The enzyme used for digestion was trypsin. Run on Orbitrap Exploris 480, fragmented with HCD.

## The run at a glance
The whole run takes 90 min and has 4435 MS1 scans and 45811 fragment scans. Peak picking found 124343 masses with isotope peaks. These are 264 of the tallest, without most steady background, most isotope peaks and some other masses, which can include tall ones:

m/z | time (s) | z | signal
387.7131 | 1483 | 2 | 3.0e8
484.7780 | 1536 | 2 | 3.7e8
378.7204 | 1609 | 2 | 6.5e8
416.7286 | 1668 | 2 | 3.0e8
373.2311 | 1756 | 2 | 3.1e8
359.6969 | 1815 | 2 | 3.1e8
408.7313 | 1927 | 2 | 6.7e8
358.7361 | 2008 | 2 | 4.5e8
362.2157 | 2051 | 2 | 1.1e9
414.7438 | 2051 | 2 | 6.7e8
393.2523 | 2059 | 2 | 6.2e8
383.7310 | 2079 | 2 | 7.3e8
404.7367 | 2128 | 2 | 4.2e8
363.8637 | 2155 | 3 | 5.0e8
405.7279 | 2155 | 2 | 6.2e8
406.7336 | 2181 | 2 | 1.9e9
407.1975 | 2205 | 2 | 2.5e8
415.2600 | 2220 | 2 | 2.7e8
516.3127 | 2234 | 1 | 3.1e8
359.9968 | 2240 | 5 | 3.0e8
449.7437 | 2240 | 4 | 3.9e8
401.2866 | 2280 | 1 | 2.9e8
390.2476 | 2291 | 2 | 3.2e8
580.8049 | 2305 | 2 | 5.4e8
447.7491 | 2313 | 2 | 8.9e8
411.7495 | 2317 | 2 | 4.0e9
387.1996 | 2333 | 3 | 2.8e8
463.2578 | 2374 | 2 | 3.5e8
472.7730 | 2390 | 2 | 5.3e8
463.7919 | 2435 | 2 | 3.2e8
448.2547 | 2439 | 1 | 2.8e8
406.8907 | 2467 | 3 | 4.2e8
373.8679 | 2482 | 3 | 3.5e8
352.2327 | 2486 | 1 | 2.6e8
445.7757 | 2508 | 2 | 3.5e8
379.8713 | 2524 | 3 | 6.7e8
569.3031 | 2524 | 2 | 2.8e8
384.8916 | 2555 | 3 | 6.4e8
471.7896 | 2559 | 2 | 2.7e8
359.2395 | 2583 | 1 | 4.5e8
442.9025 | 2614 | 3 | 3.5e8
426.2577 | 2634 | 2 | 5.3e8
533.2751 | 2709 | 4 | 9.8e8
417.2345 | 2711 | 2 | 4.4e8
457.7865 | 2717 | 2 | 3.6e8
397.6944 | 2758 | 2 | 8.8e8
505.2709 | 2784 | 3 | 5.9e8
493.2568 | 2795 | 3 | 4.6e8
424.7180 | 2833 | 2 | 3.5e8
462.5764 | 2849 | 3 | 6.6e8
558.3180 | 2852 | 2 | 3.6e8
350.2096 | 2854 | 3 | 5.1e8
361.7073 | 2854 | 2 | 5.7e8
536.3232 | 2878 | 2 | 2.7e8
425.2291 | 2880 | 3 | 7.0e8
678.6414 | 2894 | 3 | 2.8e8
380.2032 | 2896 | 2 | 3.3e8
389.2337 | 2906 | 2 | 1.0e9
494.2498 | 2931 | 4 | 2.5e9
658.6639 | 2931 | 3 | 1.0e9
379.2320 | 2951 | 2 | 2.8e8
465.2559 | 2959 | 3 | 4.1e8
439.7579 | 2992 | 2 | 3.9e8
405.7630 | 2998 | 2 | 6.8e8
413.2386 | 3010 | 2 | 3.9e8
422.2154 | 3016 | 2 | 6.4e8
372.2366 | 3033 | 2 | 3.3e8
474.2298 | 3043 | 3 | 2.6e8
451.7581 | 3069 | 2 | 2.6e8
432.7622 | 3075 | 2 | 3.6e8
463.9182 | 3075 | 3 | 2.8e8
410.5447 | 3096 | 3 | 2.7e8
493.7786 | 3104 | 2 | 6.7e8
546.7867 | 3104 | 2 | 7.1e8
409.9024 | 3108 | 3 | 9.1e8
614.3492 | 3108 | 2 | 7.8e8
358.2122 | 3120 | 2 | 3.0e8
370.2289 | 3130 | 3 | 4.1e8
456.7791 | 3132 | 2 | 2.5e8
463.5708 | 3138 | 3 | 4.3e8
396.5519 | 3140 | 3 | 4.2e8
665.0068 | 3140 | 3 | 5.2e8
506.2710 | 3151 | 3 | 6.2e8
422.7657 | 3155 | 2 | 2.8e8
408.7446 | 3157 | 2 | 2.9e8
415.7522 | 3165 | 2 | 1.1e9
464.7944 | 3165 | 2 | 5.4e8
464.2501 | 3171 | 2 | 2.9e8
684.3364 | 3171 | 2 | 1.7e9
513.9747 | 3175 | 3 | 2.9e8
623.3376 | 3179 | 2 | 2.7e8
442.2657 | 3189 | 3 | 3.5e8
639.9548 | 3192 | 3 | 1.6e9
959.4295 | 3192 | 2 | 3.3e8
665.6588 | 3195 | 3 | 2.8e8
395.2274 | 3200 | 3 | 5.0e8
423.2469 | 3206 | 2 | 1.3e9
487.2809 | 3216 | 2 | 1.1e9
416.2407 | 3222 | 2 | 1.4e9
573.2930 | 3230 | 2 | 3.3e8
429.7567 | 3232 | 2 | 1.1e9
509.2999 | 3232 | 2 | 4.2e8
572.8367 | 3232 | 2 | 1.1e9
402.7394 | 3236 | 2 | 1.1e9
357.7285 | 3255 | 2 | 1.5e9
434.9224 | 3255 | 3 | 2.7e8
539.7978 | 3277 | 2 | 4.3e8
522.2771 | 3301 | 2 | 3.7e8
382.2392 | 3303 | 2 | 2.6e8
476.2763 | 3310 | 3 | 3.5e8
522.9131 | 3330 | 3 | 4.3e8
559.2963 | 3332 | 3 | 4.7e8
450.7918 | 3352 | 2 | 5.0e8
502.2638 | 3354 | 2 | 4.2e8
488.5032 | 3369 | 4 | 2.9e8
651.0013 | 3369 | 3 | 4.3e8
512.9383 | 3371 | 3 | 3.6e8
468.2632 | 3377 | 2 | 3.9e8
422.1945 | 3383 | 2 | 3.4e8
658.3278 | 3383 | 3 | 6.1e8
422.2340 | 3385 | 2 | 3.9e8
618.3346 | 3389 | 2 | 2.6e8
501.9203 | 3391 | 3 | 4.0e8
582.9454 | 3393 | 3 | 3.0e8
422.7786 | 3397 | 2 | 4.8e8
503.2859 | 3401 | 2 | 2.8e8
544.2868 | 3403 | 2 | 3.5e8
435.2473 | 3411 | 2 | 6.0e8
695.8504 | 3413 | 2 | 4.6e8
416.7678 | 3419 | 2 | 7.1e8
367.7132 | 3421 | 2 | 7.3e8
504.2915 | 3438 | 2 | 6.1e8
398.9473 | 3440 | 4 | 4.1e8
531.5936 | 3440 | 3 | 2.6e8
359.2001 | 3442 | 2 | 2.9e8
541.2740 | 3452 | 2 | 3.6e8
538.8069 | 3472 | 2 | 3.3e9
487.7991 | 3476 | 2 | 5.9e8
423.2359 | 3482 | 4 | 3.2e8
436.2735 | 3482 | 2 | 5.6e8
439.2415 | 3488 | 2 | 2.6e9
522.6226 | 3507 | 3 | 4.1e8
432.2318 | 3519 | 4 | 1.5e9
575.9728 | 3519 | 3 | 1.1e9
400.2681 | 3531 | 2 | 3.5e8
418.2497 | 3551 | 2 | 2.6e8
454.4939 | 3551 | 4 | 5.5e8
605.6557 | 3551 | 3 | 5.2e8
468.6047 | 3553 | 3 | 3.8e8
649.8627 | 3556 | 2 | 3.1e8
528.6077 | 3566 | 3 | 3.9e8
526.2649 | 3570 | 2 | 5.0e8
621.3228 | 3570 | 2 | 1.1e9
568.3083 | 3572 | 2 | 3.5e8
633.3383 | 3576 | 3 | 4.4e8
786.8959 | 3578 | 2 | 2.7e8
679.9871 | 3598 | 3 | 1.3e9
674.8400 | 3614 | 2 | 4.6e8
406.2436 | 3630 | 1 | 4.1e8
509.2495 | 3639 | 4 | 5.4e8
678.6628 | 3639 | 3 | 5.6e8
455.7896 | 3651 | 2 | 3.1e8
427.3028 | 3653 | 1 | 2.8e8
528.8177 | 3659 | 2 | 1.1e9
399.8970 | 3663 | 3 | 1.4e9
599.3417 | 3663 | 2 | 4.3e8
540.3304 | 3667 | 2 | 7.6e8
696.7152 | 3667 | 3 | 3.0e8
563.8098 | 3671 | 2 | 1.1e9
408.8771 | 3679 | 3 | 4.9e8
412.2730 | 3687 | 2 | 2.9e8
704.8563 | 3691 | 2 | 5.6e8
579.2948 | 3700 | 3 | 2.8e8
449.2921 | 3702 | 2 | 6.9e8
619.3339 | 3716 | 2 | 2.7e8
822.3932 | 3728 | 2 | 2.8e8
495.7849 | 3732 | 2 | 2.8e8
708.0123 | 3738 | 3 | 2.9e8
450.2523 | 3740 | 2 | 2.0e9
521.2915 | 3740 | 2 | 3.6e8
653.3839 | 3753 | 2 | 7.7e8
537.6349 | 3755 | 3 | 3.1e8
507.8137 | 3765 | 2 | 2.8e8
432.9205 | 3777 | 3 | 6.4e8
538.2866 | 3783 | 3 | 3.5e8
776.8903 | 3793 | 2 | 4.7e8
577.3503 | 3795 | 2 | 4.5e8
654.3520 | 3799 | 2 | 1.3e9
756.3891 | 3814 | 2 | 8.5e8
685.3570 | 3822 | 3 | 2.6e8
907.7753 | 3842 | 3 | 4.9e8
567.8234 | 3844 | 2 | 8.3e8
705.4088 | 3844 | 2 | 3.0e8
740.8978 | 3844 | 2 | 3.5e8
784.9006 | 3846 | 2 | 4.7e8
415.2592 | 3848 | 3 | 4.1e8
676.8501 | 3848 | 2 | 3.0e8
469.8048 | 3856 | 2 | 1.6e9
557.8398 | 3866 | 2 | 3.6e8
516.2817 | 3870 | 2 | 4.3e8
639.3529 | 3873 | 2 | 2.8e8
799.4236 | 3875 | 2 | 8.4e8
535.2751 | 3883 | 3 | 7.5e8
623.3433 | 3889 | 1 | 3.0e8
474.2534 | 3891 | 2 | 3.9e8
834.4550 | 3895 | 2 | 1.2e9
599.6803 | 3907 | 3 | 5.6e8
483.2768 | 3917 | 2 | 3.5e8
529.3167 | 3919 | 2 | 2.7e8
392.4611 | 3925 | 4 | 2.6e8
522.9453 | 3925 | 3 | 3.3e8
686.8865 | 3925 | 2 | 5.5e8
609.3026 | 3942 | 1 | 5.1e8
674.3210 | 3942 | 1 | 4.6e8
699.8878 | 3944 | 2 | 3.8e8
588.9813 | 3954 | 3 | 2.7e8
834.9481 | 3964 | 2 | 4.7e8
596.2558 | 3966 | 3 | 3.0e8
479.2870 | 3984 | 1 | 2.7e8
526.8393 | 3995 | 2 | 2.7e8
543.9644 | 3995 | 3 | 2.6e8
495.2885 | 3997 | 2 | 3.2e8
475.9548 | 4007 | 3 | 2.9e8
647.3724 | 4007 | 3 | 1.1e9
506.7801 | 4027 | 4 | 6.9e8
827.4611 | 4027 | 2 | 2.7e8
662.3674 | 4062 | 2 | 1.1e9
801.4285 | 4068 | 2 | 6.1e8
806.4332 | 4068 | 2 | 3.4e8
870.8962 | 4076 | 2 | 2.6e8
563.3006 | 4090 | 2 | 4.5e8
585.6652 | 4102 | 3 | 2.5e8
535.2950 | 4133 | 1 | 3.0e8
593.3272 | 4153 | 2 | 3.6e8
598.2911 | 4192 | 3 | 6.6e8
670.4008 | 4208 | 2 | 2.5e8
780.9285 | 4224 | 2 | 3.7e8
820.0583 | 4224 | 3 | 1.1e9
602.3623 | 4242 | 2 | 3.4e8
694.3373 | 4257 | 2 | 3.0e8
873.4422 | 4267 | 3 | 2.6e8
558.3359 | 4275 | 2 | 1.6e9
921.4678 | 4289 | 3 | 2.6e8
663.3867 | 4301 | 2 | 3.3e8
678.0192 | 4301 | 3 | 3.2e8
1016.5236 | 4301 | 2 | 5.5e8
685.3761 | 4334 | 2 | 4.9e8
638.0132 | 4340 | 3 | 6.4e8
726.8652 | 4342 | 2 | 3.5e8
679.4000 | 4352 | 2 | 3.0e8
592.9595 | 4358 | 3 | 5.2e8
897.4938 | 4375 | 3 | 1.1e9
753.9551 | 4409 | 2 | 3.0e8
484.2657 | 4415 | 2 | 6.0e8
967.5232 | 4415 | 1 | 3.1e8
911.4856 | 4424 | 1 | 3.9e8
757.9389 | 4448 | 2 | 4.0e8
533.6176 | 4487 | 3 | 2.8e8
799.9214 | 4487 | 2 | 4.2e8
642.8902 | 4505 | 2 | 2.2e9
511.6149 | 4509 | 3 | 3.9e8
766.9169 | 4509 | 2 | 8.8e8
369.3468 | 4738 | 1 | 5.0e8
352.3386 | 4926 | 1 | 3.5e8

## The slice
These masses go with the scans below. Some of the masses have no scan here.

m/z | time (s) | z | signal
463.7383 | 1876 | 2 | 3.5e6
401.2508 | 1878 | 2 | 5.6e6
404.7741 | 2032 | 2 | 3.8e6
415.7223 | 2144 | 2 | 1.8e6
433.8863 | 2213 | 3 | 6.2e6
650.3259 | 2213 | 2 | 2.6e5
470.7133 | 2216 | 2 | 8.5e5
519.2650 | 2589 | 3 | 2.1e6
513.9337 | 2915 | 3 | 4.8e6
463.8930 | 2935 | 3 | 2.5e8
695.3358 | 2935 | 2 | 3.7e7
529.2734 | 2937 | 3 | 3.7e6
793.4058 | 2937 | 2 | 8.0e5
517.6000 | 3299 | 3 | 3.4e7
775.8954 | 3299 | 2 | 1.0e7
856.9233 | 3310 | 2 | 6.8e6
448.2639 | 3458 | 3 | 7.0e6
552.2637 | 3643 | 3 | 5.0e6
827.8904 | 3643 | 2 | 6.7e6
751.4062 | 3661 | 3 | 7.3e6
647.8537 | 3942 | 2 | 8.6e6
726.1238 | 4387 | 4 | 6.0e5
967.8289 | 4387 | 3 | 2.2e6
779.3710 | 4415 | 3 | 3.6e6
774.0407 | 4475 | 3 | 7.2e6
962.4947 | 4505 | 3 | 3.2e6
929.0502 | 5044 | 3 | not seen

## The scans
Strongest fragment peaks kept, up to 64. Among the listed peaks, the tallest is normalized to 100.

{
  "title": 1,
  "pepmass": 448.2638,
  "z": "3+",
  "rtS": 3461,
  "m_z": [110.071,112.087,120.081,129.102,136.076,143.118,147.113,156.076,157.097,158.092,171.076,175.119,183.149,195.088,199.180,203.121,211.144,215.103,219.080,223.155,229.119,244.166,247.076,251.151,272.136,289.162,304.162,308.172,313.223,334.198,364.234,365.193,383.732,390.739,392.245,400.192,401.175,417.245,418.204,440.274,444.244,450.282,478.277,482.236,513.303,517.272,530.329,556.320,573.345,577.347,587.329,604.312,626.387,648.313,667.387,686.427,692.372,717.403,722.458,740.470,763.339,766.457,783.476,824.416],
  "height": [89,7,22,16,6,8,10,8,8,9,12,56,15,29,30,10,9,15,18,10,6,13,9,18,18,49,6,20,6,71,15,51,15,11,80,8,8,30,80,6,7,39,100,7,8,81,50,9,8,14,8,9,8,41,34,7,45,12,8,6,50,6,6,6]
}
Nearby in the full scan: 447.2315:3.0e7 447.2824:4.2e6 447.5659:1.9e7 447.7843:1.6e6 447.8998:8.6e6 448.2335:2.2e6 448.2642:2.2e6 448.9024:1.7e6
Ions assigned:
147.11  y1 +K
244.17  y2 +P
604.31  y6
717.40  y7 +I
513.30  b5
626.39  b6 +L
129.10  y1-H2O
Matches:
1. KGDIVLIMTGAPK | 45%
2. something unlisted | 55%
Probably mixed in: HGIGIVDMVENR (3+, m/z 447.23): y1 175.12, b2 195.09, y2 289.16, b3 308.17, b4 365.19, y3 418.20, b5 478.28, y4 517.27, b6 577.35, y5 648.31, b7 692.37, y6 763.34

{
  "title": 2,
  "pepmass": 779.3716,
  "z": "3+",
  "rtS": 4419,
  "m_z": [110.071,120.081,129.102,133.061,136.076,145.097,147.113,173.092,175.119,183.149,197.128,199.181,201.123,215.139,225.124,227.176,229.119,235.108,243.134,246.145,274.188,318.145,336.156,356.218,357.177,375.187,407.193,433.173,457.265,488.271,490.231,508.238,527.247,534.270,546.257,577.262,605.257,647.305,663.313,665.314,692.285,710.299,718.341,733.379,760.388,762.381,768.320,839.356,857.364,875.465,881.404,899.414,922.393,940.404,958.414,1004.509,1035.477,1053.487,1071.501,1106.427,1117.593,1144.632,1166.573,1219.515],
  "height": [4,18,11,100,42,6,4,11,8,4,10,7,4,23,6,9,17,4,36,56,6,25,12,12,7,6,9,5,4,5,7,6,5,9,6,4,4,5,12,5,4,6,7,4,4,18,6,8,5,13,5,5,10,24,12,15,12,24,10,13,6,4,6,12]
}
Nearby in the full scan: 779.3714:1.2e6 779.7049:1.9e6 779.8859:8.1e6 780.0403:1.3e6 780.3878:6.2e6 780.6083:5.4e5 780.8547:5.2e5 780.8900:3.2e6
Ions assigned:
175.12  y1 +R
274.19  y2 +V
534.27  y4 +ME
663.31  y5 +E
762.38  y6 +V
875.47  y7 +L
1004.51  y8 +E
1117.59  y9 +I
1106.43  b9
1219.52  b10 +L
120.08  b2-H2O++
Matches:
1. KQDM[Oxidation]VDDEELIELVEMEVR | 99%

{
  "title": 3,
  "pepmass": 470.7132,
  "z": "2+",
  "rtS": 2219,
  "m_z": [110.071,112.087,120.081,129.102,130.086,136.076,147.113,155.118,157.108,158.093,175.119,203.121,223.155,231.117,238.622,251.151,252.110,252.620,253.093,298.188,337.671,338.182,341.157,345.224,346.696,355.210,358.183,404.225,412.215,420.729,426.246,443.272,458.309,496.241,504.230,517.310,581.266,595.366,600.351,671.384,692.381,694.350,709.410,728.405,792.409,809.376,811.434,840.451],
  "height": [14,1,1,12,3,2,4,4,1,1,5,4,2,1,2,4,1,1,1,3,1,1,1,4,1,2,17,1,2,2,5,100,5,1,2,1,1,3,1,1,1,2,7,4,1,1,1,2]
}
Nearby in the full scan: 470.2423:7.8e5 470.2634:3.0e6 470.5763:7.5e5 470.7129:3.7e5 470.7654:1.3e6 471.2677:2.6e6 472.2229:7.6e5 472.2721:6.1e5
Ions assigned: none
Matches: unidentified
Some peaks fit a peptide that may have been co-isolated: VMNHIVAR (2+, m/z 470.26): y1 175.12, b2 231.12, y3 345.22, y4 458.31, y5 595.37, y6 709.41, y7 840.45

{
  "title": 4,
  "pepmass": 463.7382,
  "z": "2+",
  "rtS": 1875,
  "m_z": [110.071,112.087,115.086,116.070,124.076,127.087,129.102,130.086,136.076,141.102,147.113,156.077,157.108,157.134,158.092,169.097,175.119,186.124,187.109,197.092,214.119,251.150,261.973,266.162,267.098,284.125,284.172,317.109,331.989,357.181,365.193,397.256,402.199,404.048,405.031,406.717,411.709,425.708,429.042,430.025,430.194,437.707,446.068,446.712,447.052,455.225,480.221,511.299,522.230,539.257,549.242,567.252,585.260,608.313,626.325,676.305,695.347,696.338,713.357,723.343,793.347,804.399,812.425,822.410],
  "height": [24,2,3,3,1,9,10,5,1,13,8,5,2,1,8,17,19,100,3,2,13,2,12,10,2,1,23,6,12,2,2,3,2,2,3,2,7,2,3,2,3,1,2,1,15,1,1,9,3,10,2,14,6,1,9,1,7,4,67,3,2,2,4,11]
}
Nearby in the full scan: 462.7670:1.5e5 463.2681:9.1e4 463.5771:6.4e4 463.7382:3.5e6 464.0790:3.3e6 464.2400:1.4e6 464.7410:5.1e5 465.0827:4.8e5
Ions assigned:
147.11  y1 +K
284.17  y2 +H
397.26  y3 +L
511.30  y4 +N
626.33  y5 +D
713.36  y6 +S
357.18  y6++
812.43  y7 +V
406.72  y7++
214.12  b2 +NV
129.10  y1-H2O
130.09  y1-NH3
266.16  y2-H2O
608.31  y5-H2O
695.35  y6-H2O
197.09  b2-NH3
284.13  b3-NH3
186.12  a2
455.23  parent-NH3++
169.10  int(VS-H2O)
187.11  int(VS)
251.15  int(LH)
317.11  int(SDN)
365.19  int(NLH)
430.19  int(SDNL)
480.22  int(DNLH)
110.07  imm H
Matches:
1. NVSDNLHK | 99%

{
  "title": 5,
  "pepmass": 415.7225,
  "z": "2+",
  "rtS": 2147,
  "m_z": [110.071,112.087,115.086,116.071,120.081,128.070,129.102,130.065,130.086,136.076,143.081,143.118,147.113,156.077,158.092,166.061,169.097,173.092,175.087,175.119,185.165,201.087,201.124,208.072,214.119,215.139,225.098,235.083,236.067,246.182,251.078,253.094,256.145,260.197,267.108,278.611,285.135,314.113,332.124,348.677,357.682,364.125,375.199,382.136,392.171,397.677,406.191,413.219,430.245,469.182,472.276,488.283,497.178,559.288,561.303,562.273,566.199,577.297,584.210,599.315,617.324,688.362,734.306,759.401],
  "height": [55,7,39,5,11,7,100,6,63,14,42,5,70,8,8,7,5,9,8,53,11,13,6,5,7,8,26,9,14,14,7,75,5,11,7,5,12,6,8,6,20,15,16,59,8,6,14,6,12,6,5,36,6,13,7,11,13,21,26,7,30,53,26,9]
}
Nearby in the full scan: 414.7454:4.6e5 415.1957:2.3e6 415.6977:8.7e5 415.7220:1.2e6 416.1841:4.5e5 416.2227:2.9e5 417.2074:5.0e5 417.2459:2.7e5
Ions assigned:
175.12  y1 +R
375.20  y3 +AE
488.28  y4 +L
617.32  y5 +E
688.36  y6 +A
759.40  y7 +A
143.08  b2 +AA
214.12  b3 +A
158.09  y1-NH3
599.32  y5-H2O
115.09  a2
112.09  imm R-NH3
Matches:
1. AAAELAER | 95%

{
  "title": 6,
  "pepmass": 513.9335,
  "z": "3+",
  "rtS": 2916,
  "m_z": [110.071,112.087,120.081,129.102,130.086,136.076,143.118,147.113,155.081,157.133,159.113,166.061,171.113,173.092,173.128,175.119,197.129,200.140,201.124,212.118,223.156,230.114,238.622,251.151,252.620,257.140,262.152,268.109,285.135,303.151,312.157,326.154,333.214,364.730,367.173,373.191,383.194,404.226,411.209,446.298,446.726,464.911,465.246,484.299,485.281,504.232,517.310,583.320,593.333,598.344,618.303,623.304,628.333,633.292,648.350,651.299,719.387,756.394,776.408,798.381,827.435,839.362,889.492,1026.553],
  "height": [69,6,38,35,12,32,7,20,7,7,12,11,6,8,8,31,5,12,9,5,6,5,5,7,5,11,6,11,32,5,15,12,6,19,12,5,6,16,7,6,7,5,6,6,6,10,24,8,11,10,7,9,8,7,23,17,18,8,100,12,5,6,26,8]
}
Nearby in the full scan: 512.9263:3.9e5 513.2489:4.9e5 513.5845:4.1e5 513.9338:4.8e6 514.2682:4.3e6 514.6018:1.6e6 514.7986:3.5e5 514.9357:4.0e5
Ions assigned:
175.12  y1 +R
404.23  y3 +TQ
517.31  y4 +L
648.35  y5 +M
719.39  y6 +A
776.41  y7 +G
889.49  y8 +L
1026.55  y9 +H
628.33  y11++ +TQ
464.91  y12+++ +H
285.14  b2 +FH
651.30  b5 +TQH
326.15  b5++
411.21  b7++ +LG
446.73  b8++ +A
633.29  b5-H2O
257.14  a2
623.30  a5
143.12  int(LG-CO)
171.11  int(LG)
223.16  int(HL-CO)
230.11  int(TQ)
251.15  int(HL)
367.17  int(HTQ)
373.19  int(LGAM)
504.23  int(HTQH)
110.07  imm H
112.09  imm R-NH3
120.08  imm F
465.25  y12+++ isotope
Matches:
1. FHTQHLGAMLTQR | 99%

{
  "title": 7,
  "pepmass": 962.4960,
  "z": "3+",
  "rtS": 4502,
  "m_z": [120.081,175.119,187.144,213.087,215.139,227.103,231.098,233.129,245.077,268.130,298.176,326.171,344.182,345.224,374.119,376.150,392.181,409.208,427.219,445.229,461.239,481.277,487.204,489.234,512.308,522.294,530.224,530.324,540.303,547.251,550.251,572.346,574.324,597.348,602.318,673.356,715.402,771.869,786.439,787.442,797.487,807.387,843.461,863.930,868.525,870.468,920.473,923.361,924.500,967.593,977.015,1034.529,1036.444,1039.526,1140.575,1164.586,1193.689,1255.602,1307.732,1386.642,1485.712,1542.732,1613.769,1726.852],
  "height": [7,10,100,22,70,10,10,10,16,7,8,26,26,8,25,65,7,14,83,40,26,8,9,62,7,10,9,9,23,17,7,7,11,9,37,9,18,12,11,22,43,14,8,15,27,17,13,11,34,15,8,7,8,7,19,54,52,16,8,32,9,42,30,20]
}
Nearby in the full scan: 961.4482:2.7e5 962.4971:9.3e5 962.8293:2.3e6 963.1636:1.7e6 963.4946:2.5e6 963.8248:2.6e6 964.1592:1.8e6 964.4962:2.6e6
Ions assigned:
175.12  y1 +R
345.22  y3 +AV
572.35  y5 +QV
787.44  y8 +GSA
924.50  y9 +H
1039.53  y10 +D
1140.58  y11 +T
1255.60  y12 +D
1386.64  y13 +M
1485.71  y14 +V
1542.73  y15 +G
771.87  y15++
1613.77  y16 +A
807.39  y16++
1726.85  y17 +L
863.93  y17++
920.47  y18++ +I
977.02  y19++ +I
1034.53  y20++ +D
1164.59  y22++ +PY
215.14  b2 +TI
344.18  b3 +E
445.23  b4 +T
326.17  b3-H2O
427.22  b4-H2O
540.30  b5-H2O
187.14  a2
213.09  int(ET-H2O)
231.10  int(ET)
376.15  int(PYD)
392.18  int(YDI)
489.23  int(IPYD)
602.32  int(PYDII)
715.40  int(PYDIIL)
Matches:
1. TIETIPYDIILAGVMDTDHGSAQVAVR | 99%

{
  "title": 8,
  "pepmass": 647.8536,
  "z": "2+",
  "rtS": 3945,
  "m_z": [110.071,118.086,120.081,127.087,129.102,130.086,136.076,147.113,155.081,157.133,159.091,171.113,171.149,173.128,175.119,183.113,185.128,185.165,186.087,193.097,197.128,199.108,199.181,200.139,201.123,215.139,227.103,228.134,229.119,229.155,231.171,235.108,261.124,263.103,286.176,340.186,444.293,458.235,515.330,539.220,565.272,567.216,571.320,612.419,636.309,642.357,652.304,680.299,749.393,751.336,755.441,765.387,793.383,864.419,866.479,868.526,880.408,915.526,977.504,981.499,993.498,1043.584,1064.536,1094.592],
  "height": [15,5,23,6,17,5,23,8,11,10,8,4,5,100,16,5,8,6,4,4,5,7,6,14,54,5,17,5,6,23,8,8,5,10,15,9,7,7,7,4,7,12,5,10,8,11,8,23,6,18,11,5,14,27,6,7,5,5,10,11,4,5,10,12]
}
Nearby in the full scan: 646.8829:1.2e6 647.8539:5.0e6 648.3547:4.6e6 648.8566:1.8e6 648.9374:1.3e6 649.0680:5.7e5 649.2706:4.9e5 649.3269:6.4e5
Ions assigned:
118.09  y1 +V
231.17  y2 +L
866.48  y8
981.50  y9 +D
1094.59  y10 +L
201.12  b2 +SL
880.41  b8
993.50  b9 +I
1064.54  b10 +A
183.11  b2-H2O
173.13  a2
110.07  imm H
Matches:
1. SLLDGQEHIALV | 99%

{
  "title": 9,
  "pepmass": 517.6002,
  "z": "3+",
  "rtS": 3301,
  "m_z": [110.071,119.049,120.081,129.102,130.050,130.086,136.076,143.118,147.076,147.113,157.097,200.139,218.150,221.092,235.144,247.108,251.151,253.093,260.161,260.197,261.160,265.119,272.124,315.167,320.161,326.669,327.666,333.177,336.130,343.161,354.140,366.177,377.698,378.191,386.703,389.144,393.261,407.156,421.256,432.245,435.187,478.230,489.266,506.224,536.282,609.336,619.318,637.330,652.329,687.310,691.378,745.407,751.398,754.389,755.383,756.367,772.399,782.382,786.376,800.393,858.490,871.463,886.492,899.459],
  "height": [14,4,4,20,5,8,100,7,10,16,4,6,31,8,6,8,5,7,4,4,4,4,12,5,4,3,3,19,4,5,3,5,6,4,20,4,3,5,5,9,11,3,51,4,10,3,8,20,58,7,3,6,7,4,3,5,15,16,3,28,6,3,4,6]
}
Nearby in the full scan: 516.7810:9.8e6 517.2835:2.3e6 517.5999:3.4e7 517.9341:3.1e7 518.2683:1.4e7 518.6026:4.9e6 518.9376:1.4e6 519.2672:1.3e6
Ions assigned:
147.11  y1 +K
218.15  y2 +A
333.18  y3 +D
432.25  y4 +V
489.27  y5 +G
652.33  y6 +Y
326.67  y6++
751.40  y7 +V
421.26  b4
536.28  b5 +D
637.33  b6 +T
800.39  b7 +Y
899.46  b8 +V
129.10  y1-H2O
130.09  y1-NH3
200.14  y2-H2O
315.17  y3-H2O
619.32  b6-H2O
782.38  b7-H2O
143.12  a2
393.26  a4
609.34  a6
772.40  a7
871.46  a8
157.10  int(GV)
221.09  int(YG)
247.11  int(TY-H2O)
251.15  int(LH)
253.09  int(HD)
265.12  int(TY)
272.12  int(GVD)
320.16  int(VYG)
336.13  int(HDT-H2O)
343.16  int(GVDA)
354.14  int(HDT)
366.18  int(LHD)
435.19  int(YGVD)
110.07  imm H
136.08  imm Y
Matches:
1. GLLHDTYVYGVDAK | 99%

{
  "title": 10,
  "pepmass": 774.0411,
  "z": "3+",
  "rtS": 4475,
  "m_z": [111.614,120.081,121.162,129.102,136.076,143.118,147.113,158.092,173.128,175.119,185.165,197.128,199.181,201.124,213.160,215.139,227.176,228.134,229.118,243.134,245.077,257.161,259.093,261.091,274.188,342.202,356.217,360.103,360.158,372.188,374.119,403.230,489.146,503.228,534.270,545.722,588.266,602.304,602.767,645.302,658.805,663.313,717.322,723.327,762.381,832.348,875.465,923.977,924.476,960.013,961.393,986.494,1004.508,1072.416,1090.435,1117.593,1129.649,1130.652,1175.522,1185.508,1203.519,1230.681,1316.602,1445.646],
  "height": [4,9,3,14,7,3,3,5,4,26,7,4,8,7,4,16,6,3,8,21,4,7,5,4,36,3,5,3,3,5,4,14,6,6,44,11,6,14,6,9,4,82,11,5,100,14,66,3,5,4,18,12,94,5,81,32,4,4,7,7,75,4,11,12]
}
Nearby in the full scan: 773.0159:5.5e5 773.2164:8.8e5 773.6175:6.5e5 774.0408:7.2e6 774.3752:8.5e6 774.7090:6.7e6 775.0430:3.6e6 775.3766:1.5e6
Compared with scan 2, the neutral mass is about 15.99 Da lighter. Shared peaks include that scan's y1, y2, y4, y5, y6, y7, y8 and y9. Moved by the same mass: scan 2's b9 to 1090.44, b10 to 1203.52.
Ions assigned:
175.12  y1 +R
274.19  y2 +V
403.23  y3 +E
534.27  y4 +M
663.31  y5 +E
762.38  y6 +V
875.47  y7 +L
1004.51  y8 +E
1117.59  y9 +I
1230.68  y10 +L
257.16  b2 +KQ
372.19  b3 +D
503.23  b4 +M
717.32  b6 +VD
832.35  b7 +D
961.39  b8 +E
1090.44  b9 +E
545.72  b9++
1203.52  b10 +L
1316.60  b11 +I
658.81  b11++
1445.65  b12 +E
723.33  b12++
158.09  y1-NH3
645.30  y5-H2O
986.49  y8-H2O
120.08  b2-H2O++
1072.42  b9-H2O
1185.51  b10-H2O
1175.52  a10
185.17  int(LV-CO)
199.18  int(LI-CO)
201.12  int(VE-CO)
213.16  int(LV)
215.14  int(EL-CO)
227.18  int(LI)
229.12  int(VE)
243.13  int(EL)
245.08  int(DE)
259.09  int(EE)
261.09  int(EM)
342.20  int(ELV)
356.22  int(ELI)
360.10  int(DDE)
360.16  int(VEM)
374.12  int(DEE)
489.15  int(DDEE)
Matches:
1. KQDMVDDEELIELVEMEVR | 99%

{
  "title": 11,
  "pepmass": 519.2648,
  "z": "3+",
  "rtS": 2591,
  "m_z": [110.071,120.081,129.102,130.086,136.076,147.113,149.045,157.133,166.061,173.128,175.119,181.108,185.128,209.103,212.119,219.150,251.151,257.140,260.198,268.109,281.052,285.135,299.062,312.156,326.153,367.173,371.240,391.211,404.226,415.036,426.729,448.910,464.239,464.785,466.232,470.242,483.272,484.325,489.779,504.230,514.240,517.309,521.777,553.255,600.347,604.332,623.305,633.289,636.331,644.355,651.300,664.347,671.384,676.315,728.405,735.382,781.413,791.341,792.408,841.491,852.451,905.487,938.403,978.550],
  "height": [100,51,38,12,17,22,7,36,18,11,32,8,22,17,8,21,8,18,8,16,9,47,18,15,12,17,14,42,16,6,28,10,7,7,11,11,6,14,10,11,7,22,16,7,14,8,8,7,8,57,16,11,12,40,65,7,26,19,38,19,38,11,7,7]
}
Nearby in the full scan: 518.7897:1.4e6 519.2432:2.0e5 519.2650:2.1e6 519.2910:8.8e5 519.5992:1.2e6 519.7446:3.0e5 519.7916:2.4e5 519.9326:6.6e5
Against scan 6, the neutral mass is about 15.99 Da heavier. The peaks in common include scan 6's b2, b5, b5++, y1, y3 and y4. Shifted by that mass, divided by the ion's charge: scan 6's y5 to 664.35, y6 to 735.38, y7 to 792.41, y8 to 905.49, y11++ to 636.33.
Ions assigned:
175.12  y1 +R
404.23  y3 +TQ
517.31  y4 +L
664.35  y5 +M[Oxidation]
735.38  y6 +A
792.41  y7 +G
905.49  y8 +L
521.78  y9++ +H
636.33  y11++ +TQ
470.24  y12+++ +H
285.14  b2 +FH
514.24  b4 +TQ
651.30  b5 +H
326.15  b5++
600.35  y5-CH4SO
671.38  y6-CH4SO
728.41  y7-CH4SO
841.49  y8-CH4SO
978.55  y9-CH4SO
489.78  y9-CH4SO++
604.33  y11-CH4SO++
633.29  b5-H2O
257.14  a2
623.31  a5
367.17  int(HTQ)
504.23  int(HTQH)
110.07  imm H
120.08  imm F
Matches:
1. FHTQHLGAM[Oxidation]LTQR | 99%

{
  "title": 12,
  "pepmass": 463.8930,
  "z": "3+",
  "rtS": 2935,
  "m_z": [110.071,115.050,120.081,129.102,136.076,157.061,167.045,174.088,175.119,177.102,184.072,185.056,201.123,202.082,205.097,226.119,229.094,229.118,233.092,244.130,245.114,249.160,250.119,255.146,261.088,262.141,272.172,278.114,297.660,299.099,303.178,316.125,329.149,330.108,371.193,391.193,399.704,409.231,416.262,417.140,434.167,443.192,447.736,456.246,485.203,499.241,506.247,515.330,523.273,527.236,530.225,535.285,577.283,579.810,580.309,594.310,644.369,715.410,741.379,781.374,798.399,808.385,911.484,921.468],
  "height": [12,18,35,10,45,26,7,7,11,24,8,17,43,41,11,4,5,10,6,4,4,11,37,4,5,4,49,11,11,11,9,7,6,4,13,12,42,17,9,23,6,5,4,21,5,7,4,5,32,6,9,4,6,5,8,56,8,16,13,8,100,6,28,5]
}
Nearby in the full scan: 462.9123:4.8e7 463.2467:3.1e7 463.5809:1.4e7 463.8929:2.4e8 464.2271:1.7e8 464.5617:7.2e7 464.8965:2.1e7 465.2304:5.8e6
Ions assigned:
175.12  y1 +R
272.17  y2 +P
409.23  y3 +H
523.27  y4 +N
262.14  y4++
594.31  y5 +A
297.66  y5++
741.38  y6 +F
371.19  y6++
798.40  y7 +G
399.70  y7++
911.48  y8 +L
456.25  y8++
202.08  b2 +SN
316.13  b3 +N
255.15  y2-NH3
506.25  y4-NH3
577.28  y5-NH3
781.37  y7-NH3
391.19  y7-NH3++
447.74  y8-NH3++
184.07  b2-H2O
185.06  b2-NH3
299.10  b3-NH3
174.09  a2
177.10  int(GF-CO)
205.10  int(GF)
229.09  int(NN)
250.12  int(NY-CO)
278.11  int(NY)
110.07  imm H
120.08  imm F
136.08  imm Y
Matches:
1. SNNYLGFANHPR | 99%

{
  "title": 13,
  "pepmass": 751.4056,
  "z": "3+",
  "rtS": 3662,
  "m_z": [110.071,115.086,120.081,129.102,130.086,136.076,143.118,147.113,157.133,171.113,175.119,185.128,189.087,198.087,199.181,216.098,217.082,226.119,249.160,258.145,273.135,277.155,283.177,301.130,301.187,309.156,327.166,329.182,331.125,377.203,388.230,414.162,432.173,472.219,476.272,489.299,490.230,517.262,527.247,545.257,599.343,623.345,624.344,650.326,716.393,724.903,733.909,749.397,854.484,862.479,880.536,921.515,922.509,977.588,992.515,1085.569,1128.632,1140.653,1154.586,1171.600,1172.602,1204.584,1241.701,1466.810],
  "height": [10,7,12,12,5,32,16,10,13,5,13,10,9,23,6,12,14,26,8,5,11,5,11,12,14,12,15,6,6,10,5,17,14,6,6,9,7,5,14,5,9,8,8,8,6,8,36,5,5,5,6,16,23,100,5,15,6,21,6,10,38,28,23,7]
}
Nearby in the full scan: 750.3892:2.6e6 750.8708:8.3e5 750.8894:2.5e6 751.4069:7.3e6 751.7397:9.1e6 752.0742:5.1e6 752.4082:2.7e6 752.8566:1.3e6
Ions assigned:
175.12  y1 +R
880.54  y8
977.59  y9 +P
489.30  y9++
1140.65  y10 +Y
1241.70  y11 +T
1466.81  y13 +PQ
733.91  y13++
854.48  y16++ +IGA
217.08  b2 +SE
331.13  b3 +N
432.17  b4 +T
545.26  b5 +L
724.90  y13-H2O++
414.16  b4-H2O
527.25  b5-H2O
189.09  a2
517.26  a5
143.12  int(IG-CO)
171.11  int(IG)
226.12  int(PQ)
309.16  int(PQT-H2O)
327.17  int(PQT)
490.23  int(PQTY)
110.07  imm H
136.08  imm Y
Matches:
1. SENTLIGAPQTYPSGHLLVVR | 99%
Probably mixed in: GTGISYGQIFVTEK (2+, m/z 750.39): y1 147.11, b3 216.10, b4 329.18, y3 377.20, y4 476.27, y5 623.35, y10 1171.60

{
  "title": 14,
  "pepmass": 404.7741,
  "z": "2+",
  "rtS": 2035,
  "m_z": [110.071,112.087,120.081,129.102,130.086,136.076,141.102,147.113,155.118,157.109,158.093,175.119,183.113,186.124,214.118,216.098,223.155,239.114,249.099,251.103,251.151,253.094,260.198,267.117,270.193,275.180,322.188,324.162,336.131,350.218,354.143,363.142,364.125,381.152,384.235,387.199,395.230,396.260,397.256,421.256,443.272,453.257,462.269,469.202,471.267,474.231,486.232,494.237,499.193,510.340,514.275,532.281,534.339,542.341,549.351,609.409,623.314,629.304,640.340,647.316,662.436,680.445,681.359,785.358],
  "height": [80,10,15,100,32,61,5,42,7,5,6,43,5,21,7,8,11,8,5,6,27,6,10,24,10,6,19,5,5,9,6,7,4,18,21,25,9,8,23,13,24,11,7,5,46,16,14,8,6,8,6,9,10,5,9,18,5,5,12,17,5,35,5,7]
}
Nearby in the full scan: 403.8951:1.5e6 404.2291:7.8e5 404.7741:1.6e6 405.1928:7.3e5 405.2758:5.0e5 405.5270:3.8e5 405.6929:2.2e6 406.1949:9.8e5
Ions assigned:
147.11  y1 +K
260.20  y2 +L
397.26  y3 +H
510.34  y4 +I
609.41  y5 +V
680.45  y6 +A
549.35  b5
275.18  b5++
662.44  b6 +L
129.10  y1-H2O
130.09  y1-NH3
183.11  b2-NH3
396.26  parent-NH3++
350.22  int(VIH)
421.26  int(AVIH)
110.07  imm H
Matches:
1. KAVIHLK | 99%

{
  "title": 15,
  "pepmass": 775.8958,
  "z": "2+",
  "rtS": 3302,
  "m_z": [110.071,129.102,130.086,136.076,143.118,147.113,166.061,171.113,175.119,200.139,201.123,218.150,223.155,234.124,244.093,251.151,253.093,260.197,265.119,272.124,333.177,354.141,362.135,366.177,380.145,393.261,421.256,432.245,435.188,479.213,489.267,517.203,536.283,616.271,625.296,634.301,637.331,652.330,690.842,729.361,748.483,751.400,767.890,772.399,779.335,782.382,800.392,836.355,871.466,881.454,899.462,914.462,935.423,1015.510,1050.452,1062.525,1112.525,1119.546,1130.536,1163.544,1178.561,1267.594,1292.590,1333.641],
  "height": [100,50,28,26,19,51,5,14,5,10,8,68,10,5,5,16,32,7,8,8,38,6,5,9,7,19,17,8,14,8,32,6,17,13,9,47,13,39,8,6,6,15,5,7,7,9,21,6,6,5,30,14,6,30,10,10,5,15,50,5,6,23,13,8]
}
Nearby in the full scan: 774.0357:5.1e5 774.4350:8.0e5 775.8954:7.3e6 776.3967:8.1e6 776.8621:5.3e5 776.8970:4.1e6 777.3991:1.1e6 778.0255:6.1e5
The same neutral mass as scan 9, in a different charge state and at about the same time. The peaks in common include scan 9's b8, y1, y2, y3, y4, y5, y6 and y7.
Ions assigned:
147.11  y1 +K
218.15  y2 +A
333.18  y3 +D
432.25  y4 +V
489.27  y5 +G
652.33  y6 +Y
751.40  y7 +V
914.46  y8 +Y
1015.51  y9 +T
1130.54  y10 +D
1267.59  y11 +H
634.30  y11++
690.84  y12++ +L
171.11  b2 +GL
421.26  b4 +LH
536.28  b5 +D
637.33  b6 +T
800.39  b7 +Y
899.46  b8 +V
1062.53  b9 +Y
1119.55  b10 +G
1333.64  b12 +VD
129.10  y1-H2O
130.09  y1-NH3
200.14  y2-H2O
201.12  y2-NH3
1112.53  y10-H2O
625.30  y11-H2O++
782.38  b7-H2O
881.45  b8-H2O
143.12  a2
393.26  a4
772.40  a7
871.47  a8
223.16  int(LH-CO)
251.15  int(LH)
253.09  int(HD)
265.12  int(TY)
272.12  int(GVD)
354.14  int(HDT)
362.14  int(DTY-H2O)
366.18  int(LHD)
380.15  int(DTY)
435.19  int(YGVD)
479.21  int(DTYV)
517.20  int(HDTY)
110.07  imm H
136.08  imm Y
Matches:
1. GLLHDTYVYGVDAK | 99%

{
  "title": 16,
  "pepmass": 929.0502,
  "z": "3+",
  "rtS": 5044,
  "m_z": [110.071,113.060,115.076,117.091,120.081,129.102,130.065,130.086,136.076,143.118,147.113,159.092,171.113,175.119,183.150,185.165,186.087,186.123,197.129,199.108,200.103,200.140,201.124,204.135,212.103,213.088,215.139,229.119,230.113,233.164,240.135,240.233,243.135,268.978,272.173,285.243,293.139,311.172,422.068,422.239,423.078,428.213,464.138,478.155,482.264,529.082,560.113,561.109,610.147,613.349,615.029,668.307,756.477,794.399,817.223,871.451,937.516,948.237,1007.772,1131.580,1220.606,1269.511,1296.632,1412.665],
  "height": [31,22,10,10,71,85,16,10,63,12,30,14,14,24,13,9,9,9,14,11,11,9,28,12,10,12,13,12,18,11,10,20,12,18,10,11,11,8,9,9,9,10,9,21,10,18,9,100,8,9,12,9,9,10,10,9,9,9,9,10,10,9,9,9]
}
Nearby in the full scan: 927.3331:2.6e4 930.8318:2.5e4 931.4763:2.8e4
Ions assigned: none
Matches: none found

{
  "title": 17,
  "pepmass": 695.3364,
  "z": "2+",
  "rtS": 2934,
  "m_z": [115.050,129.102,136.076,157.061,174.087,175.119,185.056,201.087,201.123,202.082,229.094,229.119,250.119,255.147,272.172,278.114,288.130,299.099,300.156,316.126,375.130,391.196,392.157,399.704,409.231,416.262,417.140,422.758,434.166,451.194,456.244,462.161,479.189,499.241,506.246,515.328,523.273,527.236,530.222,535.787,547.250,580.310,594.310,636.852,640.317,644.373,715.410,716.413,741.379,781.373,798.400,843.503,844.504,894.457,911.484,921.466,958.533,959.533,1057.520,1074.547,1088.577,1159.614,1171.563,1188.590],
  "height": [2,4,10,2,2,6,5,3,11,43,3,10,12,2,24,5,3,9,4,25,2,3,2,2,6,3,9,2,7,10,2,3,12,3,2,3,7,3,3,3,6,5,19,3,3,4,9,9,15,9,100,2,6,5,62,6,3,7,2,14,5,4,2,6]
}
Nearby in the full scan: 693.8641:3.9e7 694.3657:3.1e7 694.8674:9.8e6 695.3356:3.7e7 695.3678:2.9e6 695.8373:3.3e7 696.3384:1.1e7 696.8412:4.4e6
Same neutral mass as scan 12, in a different charge state and at about the same time. The peaks in common include scan 12's y3, y4, y5, y6, y7, y7++, y8 and y8++.
Ions assigned:
175.12  y1 +R
272.17  y2 +P
409.23  y3 +H
523.27  y4 +N
594.31  y5 +A
741.38  y6 +F
798.40  y7 +G
399.70  y7++
911.48  y8 +L
456.24  y8++
1074.55  y9 +Y
1188.59  y10 +N
202.08  b2 +SN
316.13  b3 +N
479.19  b4 +Y
255.15  y2-NH3
506.25  y4-NH3
781.37  y7-NH3
894.46  y8-NH3
1057.52  y9-NH3
1171.56  y10-NH3
185.06  b2-NH3
299.10  b3-NH3
462.16  b4-NH3
174.09  a2
288.13  a3
451.19  a4
229.09  int(NN)
250.12  int(NY-CO)
278.11  int(NY)
391.20  int(NYL)
392.16  int(NNY)
136.08  imm Y
Matches:
1. SNNYLGFANHPR | 99%

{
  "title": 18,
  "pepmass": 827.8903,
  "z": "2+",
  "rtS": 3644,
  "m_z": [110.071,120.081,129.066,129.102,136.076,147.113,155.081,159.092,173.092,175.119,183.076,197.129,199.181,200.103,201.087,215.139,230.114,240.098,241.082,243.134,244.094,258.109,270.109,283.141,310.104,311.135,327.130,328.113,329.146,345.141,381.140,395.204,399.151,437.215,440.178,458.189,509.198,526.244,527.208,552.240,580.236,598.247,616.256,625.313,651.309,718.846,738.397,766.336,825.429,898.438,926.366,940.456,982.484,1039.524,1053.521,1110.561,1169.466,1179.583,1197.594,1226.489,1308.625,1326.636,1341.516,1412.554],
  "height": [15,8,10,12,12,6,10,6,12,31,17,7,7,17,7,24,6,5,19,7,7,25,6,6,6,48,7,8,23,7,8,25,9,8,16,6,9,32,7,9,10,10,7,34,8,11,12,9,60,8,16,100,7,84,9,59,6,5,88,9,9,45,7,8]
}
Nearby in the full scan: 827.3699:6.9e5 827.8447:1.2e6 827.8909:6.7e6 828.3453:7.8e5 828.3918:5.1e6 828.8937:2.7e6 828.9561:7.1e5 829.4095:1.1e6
Ions assigned:
175.12  y1 +R
395.20  y3 +GY
526.24  y4 +M
625.31  y5 +V
738.40  y6 +I
825.43  y7 +S
940.46  y8 +D
1039.52  y9 +V
1110.56  y10 +A
1197.59  y11 +S
1326.64  y12 +E
201.09  b2 +EA
329.15  b3 +Q
458.19  b4 +E
616.26  b6 +SA
1179.58  y11-H2O
1308.63  y12-H2O
718.85  y13-H2O++
183.08  b2-H2O
311.14  b3-H2O
440.18  b4-H2O
527.21  b5-H2O
598.25  b6-H2O
173.09  a2
200.10  int(AQ)
230.11  int(QE-CO)
240.10  int(QE-H2O)
258.11  int(QE)
327.13  int(QES-H2O)
345.14  int(QES)
136.08  imm Y
Matches:
1. EAQESAVDSIVMGYR | 99%

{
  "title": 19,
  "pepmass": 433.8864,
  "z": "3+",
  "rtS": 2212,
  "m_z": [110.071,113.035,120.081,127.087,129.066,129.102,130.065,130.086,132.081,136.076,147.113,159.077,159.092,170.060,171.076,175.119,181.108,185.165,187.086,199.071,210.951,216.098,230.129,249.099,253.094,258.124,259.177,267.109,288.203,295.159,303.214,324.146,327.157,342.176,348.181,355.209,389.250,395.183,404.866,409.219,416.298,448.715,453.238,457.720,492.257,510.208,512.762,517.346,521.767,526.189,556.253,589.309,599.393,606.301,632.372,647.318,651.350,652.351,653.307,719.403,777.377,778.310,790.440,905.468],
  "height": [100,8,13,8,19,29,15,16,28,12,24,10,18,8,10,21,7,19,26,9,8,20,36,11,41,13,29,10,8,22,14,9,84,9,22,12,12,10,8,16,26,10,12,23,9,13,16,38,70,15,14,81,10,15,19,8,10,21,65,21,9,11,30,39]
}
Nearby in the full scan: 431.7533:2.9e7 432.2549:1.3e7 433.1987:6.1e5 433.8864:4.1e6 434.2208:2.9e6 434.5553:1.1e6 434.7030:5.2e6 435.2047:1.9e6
Ions assigned:
147.11  y1 +K
303.21  y2 +R
416.30  y3 +I
517.35  y4 +T
259.18  y4++
632.37  y5 +D
719.40  y6 +S
790.44  y7 +A
905.47  y8 +D
453.24  y8++
521.77  y9++ +H
348.18  y9+++
258.12  b2 +AW
395.18  b3 +H
510.21  b4 +D
129.10  y1-H2O
130.09  y1-NH3
512.76  y9-H2O++
230.13  a2
159.08  int(AS)
253.09  int(HD)
324.15  int(WH)
110.07  imm H
159.09  imm W
Matches:
1. AWHDASDTIRK | 99%

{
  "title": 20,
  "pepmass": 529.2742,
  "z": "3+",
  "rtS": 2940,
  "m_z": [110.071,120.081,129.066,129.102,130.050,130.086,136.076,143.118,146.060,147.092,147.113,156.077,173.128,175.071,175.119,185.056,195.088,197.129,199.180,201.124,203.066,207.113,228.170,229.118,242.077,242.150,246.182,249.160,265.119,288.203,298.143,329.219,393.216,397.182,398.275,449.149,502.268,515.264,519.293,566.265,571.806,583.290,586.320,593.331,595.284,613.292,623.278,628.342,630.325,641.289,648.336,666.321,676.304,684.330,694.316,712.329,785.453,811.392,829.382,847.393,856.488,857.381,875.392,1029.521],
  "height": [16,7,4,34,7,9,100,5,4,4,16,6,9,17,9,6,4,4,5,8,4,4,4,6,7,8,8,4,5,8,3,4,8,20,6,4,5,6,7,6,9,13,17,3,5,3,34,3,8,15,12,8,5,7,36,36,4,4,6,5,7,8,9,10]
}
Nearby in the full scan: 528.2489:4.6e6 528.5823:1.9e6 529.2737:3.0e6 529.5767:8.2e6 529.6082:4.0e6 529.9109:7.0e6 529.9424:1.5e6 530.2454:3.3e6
Ions assigned:
147.11  y1 +K
246.18  y2 +V
586.32  y5 +PEN
785.45  y7 +AK
1029.52  y9 +DE
515.26  y9++
571.81  y10++ +I
203.07  b2 +DS
129.10  y1-H2O
130.09  y1-NH3
228.17  y2-H2O
185.06  b2-H2O
242.08  b3-H2O
175.07  a2
Matches:
1. DSGALIDEAKPENVK | 99%

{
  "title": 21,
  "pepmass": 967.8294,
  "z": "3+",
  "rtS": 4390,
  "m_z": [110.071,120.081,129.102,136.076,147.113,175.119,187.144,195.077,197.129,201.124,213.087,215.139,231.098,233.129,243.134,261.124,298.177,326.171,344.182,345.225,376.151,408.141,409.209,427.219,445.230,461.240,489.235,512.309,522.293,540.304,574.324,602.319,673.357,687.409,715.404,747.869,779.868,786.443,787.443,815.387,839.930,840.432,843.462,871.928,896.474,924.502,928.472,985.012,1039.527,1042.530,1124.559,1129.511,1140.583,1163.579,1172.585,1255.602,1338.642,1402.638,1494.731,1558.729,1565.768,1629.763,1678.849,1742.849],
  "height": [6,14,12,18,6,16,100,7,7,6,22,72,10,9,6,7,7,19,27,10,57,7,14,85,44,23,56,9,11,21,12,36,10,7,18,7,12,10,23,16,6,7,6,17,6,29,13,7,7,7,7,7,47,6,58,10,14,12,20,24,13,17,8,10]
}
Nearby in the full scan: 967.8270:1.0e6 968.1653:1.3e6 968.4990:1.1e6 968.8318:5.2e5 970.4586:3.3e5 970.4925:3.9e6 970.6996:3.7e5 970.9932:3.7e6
Relative to scan 7, the neutral mass is about 16.00 Da heavier. The peaks in common include scan 7's b4, y1, y3, y8, y9, y10, y11 and y12. Shifted by that mass, divided by the ion's charge: scan 7's y13 to 1402.64, y15 to 1558.73, y15++ to 779.87, y16 to 1629.76, y16++ to 815.39.
Ions assigned:
175.12  y1 +R
345.23  y3 +AV
787.44  y8
924.50  y9 +H
1039.53  y10 +D
1140.58  y11 +T
1255.60  y12 +D
1402.64  y13 +M[Oxidation]
1558.73  y15 +GV
779.87  y15++
1629.76  y16 +A
815.39  y16++
1742.85  y17 +L
871.93  y17++
928.47  y18++ +I
985.01  y19++ +I
1042.53  y20++ +D
1172.59  y22++ +PY
215.14  b2 +TI
344.18  b3 +E
445.23  b4 +T
1338.64  y13-CH4SO
1494.73  y15-CH4SO
747.87  y15-CH4SO++
1565.77  y16-CH4SO
1678.85  y17-CH4SO
839.93  y17-CH4SO++
896.47  y18-CH4SO++
1163.58  y22-H2O++
197.13  b2-H2O
326.17  b3-H2O
427.22  b4-H2O
540.30  b5-H2O
187.14  a2
213.09  int(ET-H2O)
231.10  int(ET)
233.13  int(PY-CO)
243.13  int(IE)
261.12  int(PY)
376.15  int(PYD)
489.24  int(IPYD)
602.32  int(PYDII)
715.40  int(PYDIIL)
110.07  imm H
136.08  imm Y
840.43  y17-CH4SO++ isotope
Matches:
1. TIETIPYDIILAGVM[Oxidation]DTDHGSAQVAVR | 99%

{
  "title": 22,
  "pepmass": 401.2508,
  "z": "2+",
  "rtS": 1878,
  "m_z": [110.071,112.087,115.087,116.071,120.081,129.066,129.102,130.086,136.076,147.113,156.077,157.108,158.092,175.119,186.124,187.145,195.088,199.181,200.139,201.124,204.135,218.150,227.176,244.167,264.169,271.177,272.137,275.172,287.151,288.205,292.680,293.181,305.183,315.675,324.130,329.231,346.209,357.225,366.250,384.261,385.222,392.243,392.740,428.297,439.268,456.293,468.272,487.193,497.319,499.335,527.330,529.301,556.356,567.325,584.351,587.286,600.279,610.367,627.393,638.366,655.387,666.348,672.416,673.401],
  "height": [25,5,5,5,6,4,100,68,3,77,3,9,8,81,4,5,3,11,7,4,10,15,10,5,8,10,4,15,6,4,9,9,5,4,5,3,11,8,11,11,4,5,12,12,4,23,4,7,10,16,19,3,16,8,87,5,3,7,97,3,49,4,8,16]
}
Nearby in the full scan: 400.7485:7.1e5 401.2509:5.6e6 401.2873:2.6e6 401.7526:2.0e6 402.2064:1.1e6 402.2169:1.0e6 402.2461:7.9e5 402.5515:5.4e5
Ions assigned:
147.11  y1 +K
218.15  y2 +A
275.17  y3 +G
346.21  y4 +A
357.23  b3 +RSL
456.29  b4 +V
527.33  b5 +A
264.17  b5++
584.35  b6 +G
292.68  b6++
655.39  b7 +A
129.10  y1-H2O
130.09  y1-NH3
200.14  y2-H2O
201.12  y2-NH3
439.27  b4-NH3
567.33  b6-NH3
638.37  b7-NH3
329.23  a3
428.30  a4
499.34  a5
556.36  a6
627.39  a7
392.24  parent-H2O++
392.74  parent-NH3++
129.07  int(AG)
112.09  imm R-NH3
Matches:
1. RSLVAGAK | 99%

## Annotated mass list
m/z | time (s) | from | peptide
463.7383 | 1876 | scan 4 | NVSDNLHK
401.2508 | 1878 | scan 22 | RSLVAGAK
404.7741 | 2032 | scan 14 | KAVIHLK
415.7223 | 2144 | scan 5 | AAAELAER
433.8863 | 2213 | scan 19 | AWHDASDTIRK
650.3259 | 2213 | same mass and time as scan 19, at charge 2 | AWHDASDTIRK
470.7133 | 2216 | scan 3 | no label
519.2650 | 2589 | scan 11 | FHTQHLGAM[Oxidation]LTQR
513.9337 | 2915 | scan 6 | FHTQHLGAMLTQR
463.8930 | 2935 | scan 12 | SNNYLGFANHPR
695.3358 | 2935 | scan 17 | SNNYLGFANHPR
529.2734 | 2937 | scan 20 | DSGALIDEAKPENVK
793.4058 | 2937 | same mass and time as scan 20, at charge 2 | DSGALIDEAKPENVK
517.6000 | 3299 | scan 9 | GLLHDTYVYGVDAK
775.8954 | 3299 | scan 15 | GLLHDTYVYGVDAK
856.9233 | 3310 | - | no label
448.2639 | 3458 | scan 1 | KGDIVLIMTGAPK (only a guess)
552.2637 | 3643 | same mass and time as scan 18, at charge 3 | EAQESAVDSIVMGYR
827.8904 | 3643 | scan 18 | EAQESAVDSIVMGYR
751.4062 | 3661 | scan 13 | SENTLIGAPQTYPSGHLLVVR
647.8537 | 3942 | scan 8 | SLLDGQEHIALV
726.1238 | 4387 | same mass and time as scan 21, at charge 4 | TIETIPYDIILAGVM[Oxidation]DTDHGSAQVAVR
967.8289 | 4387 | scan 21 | TIETIPYDIILAGVM[Oxidation]DTDHGSAQVAVR
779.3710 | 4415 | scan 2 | KQDM[Oxidation]VDDEELIELVEMEVR
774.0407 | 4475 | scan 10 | KQDMVDDEELIELVEMEVR
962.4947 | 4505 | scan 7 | TIETIPYDIILAGVMDTDHGSAQVAVR
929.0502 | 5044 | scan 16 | no label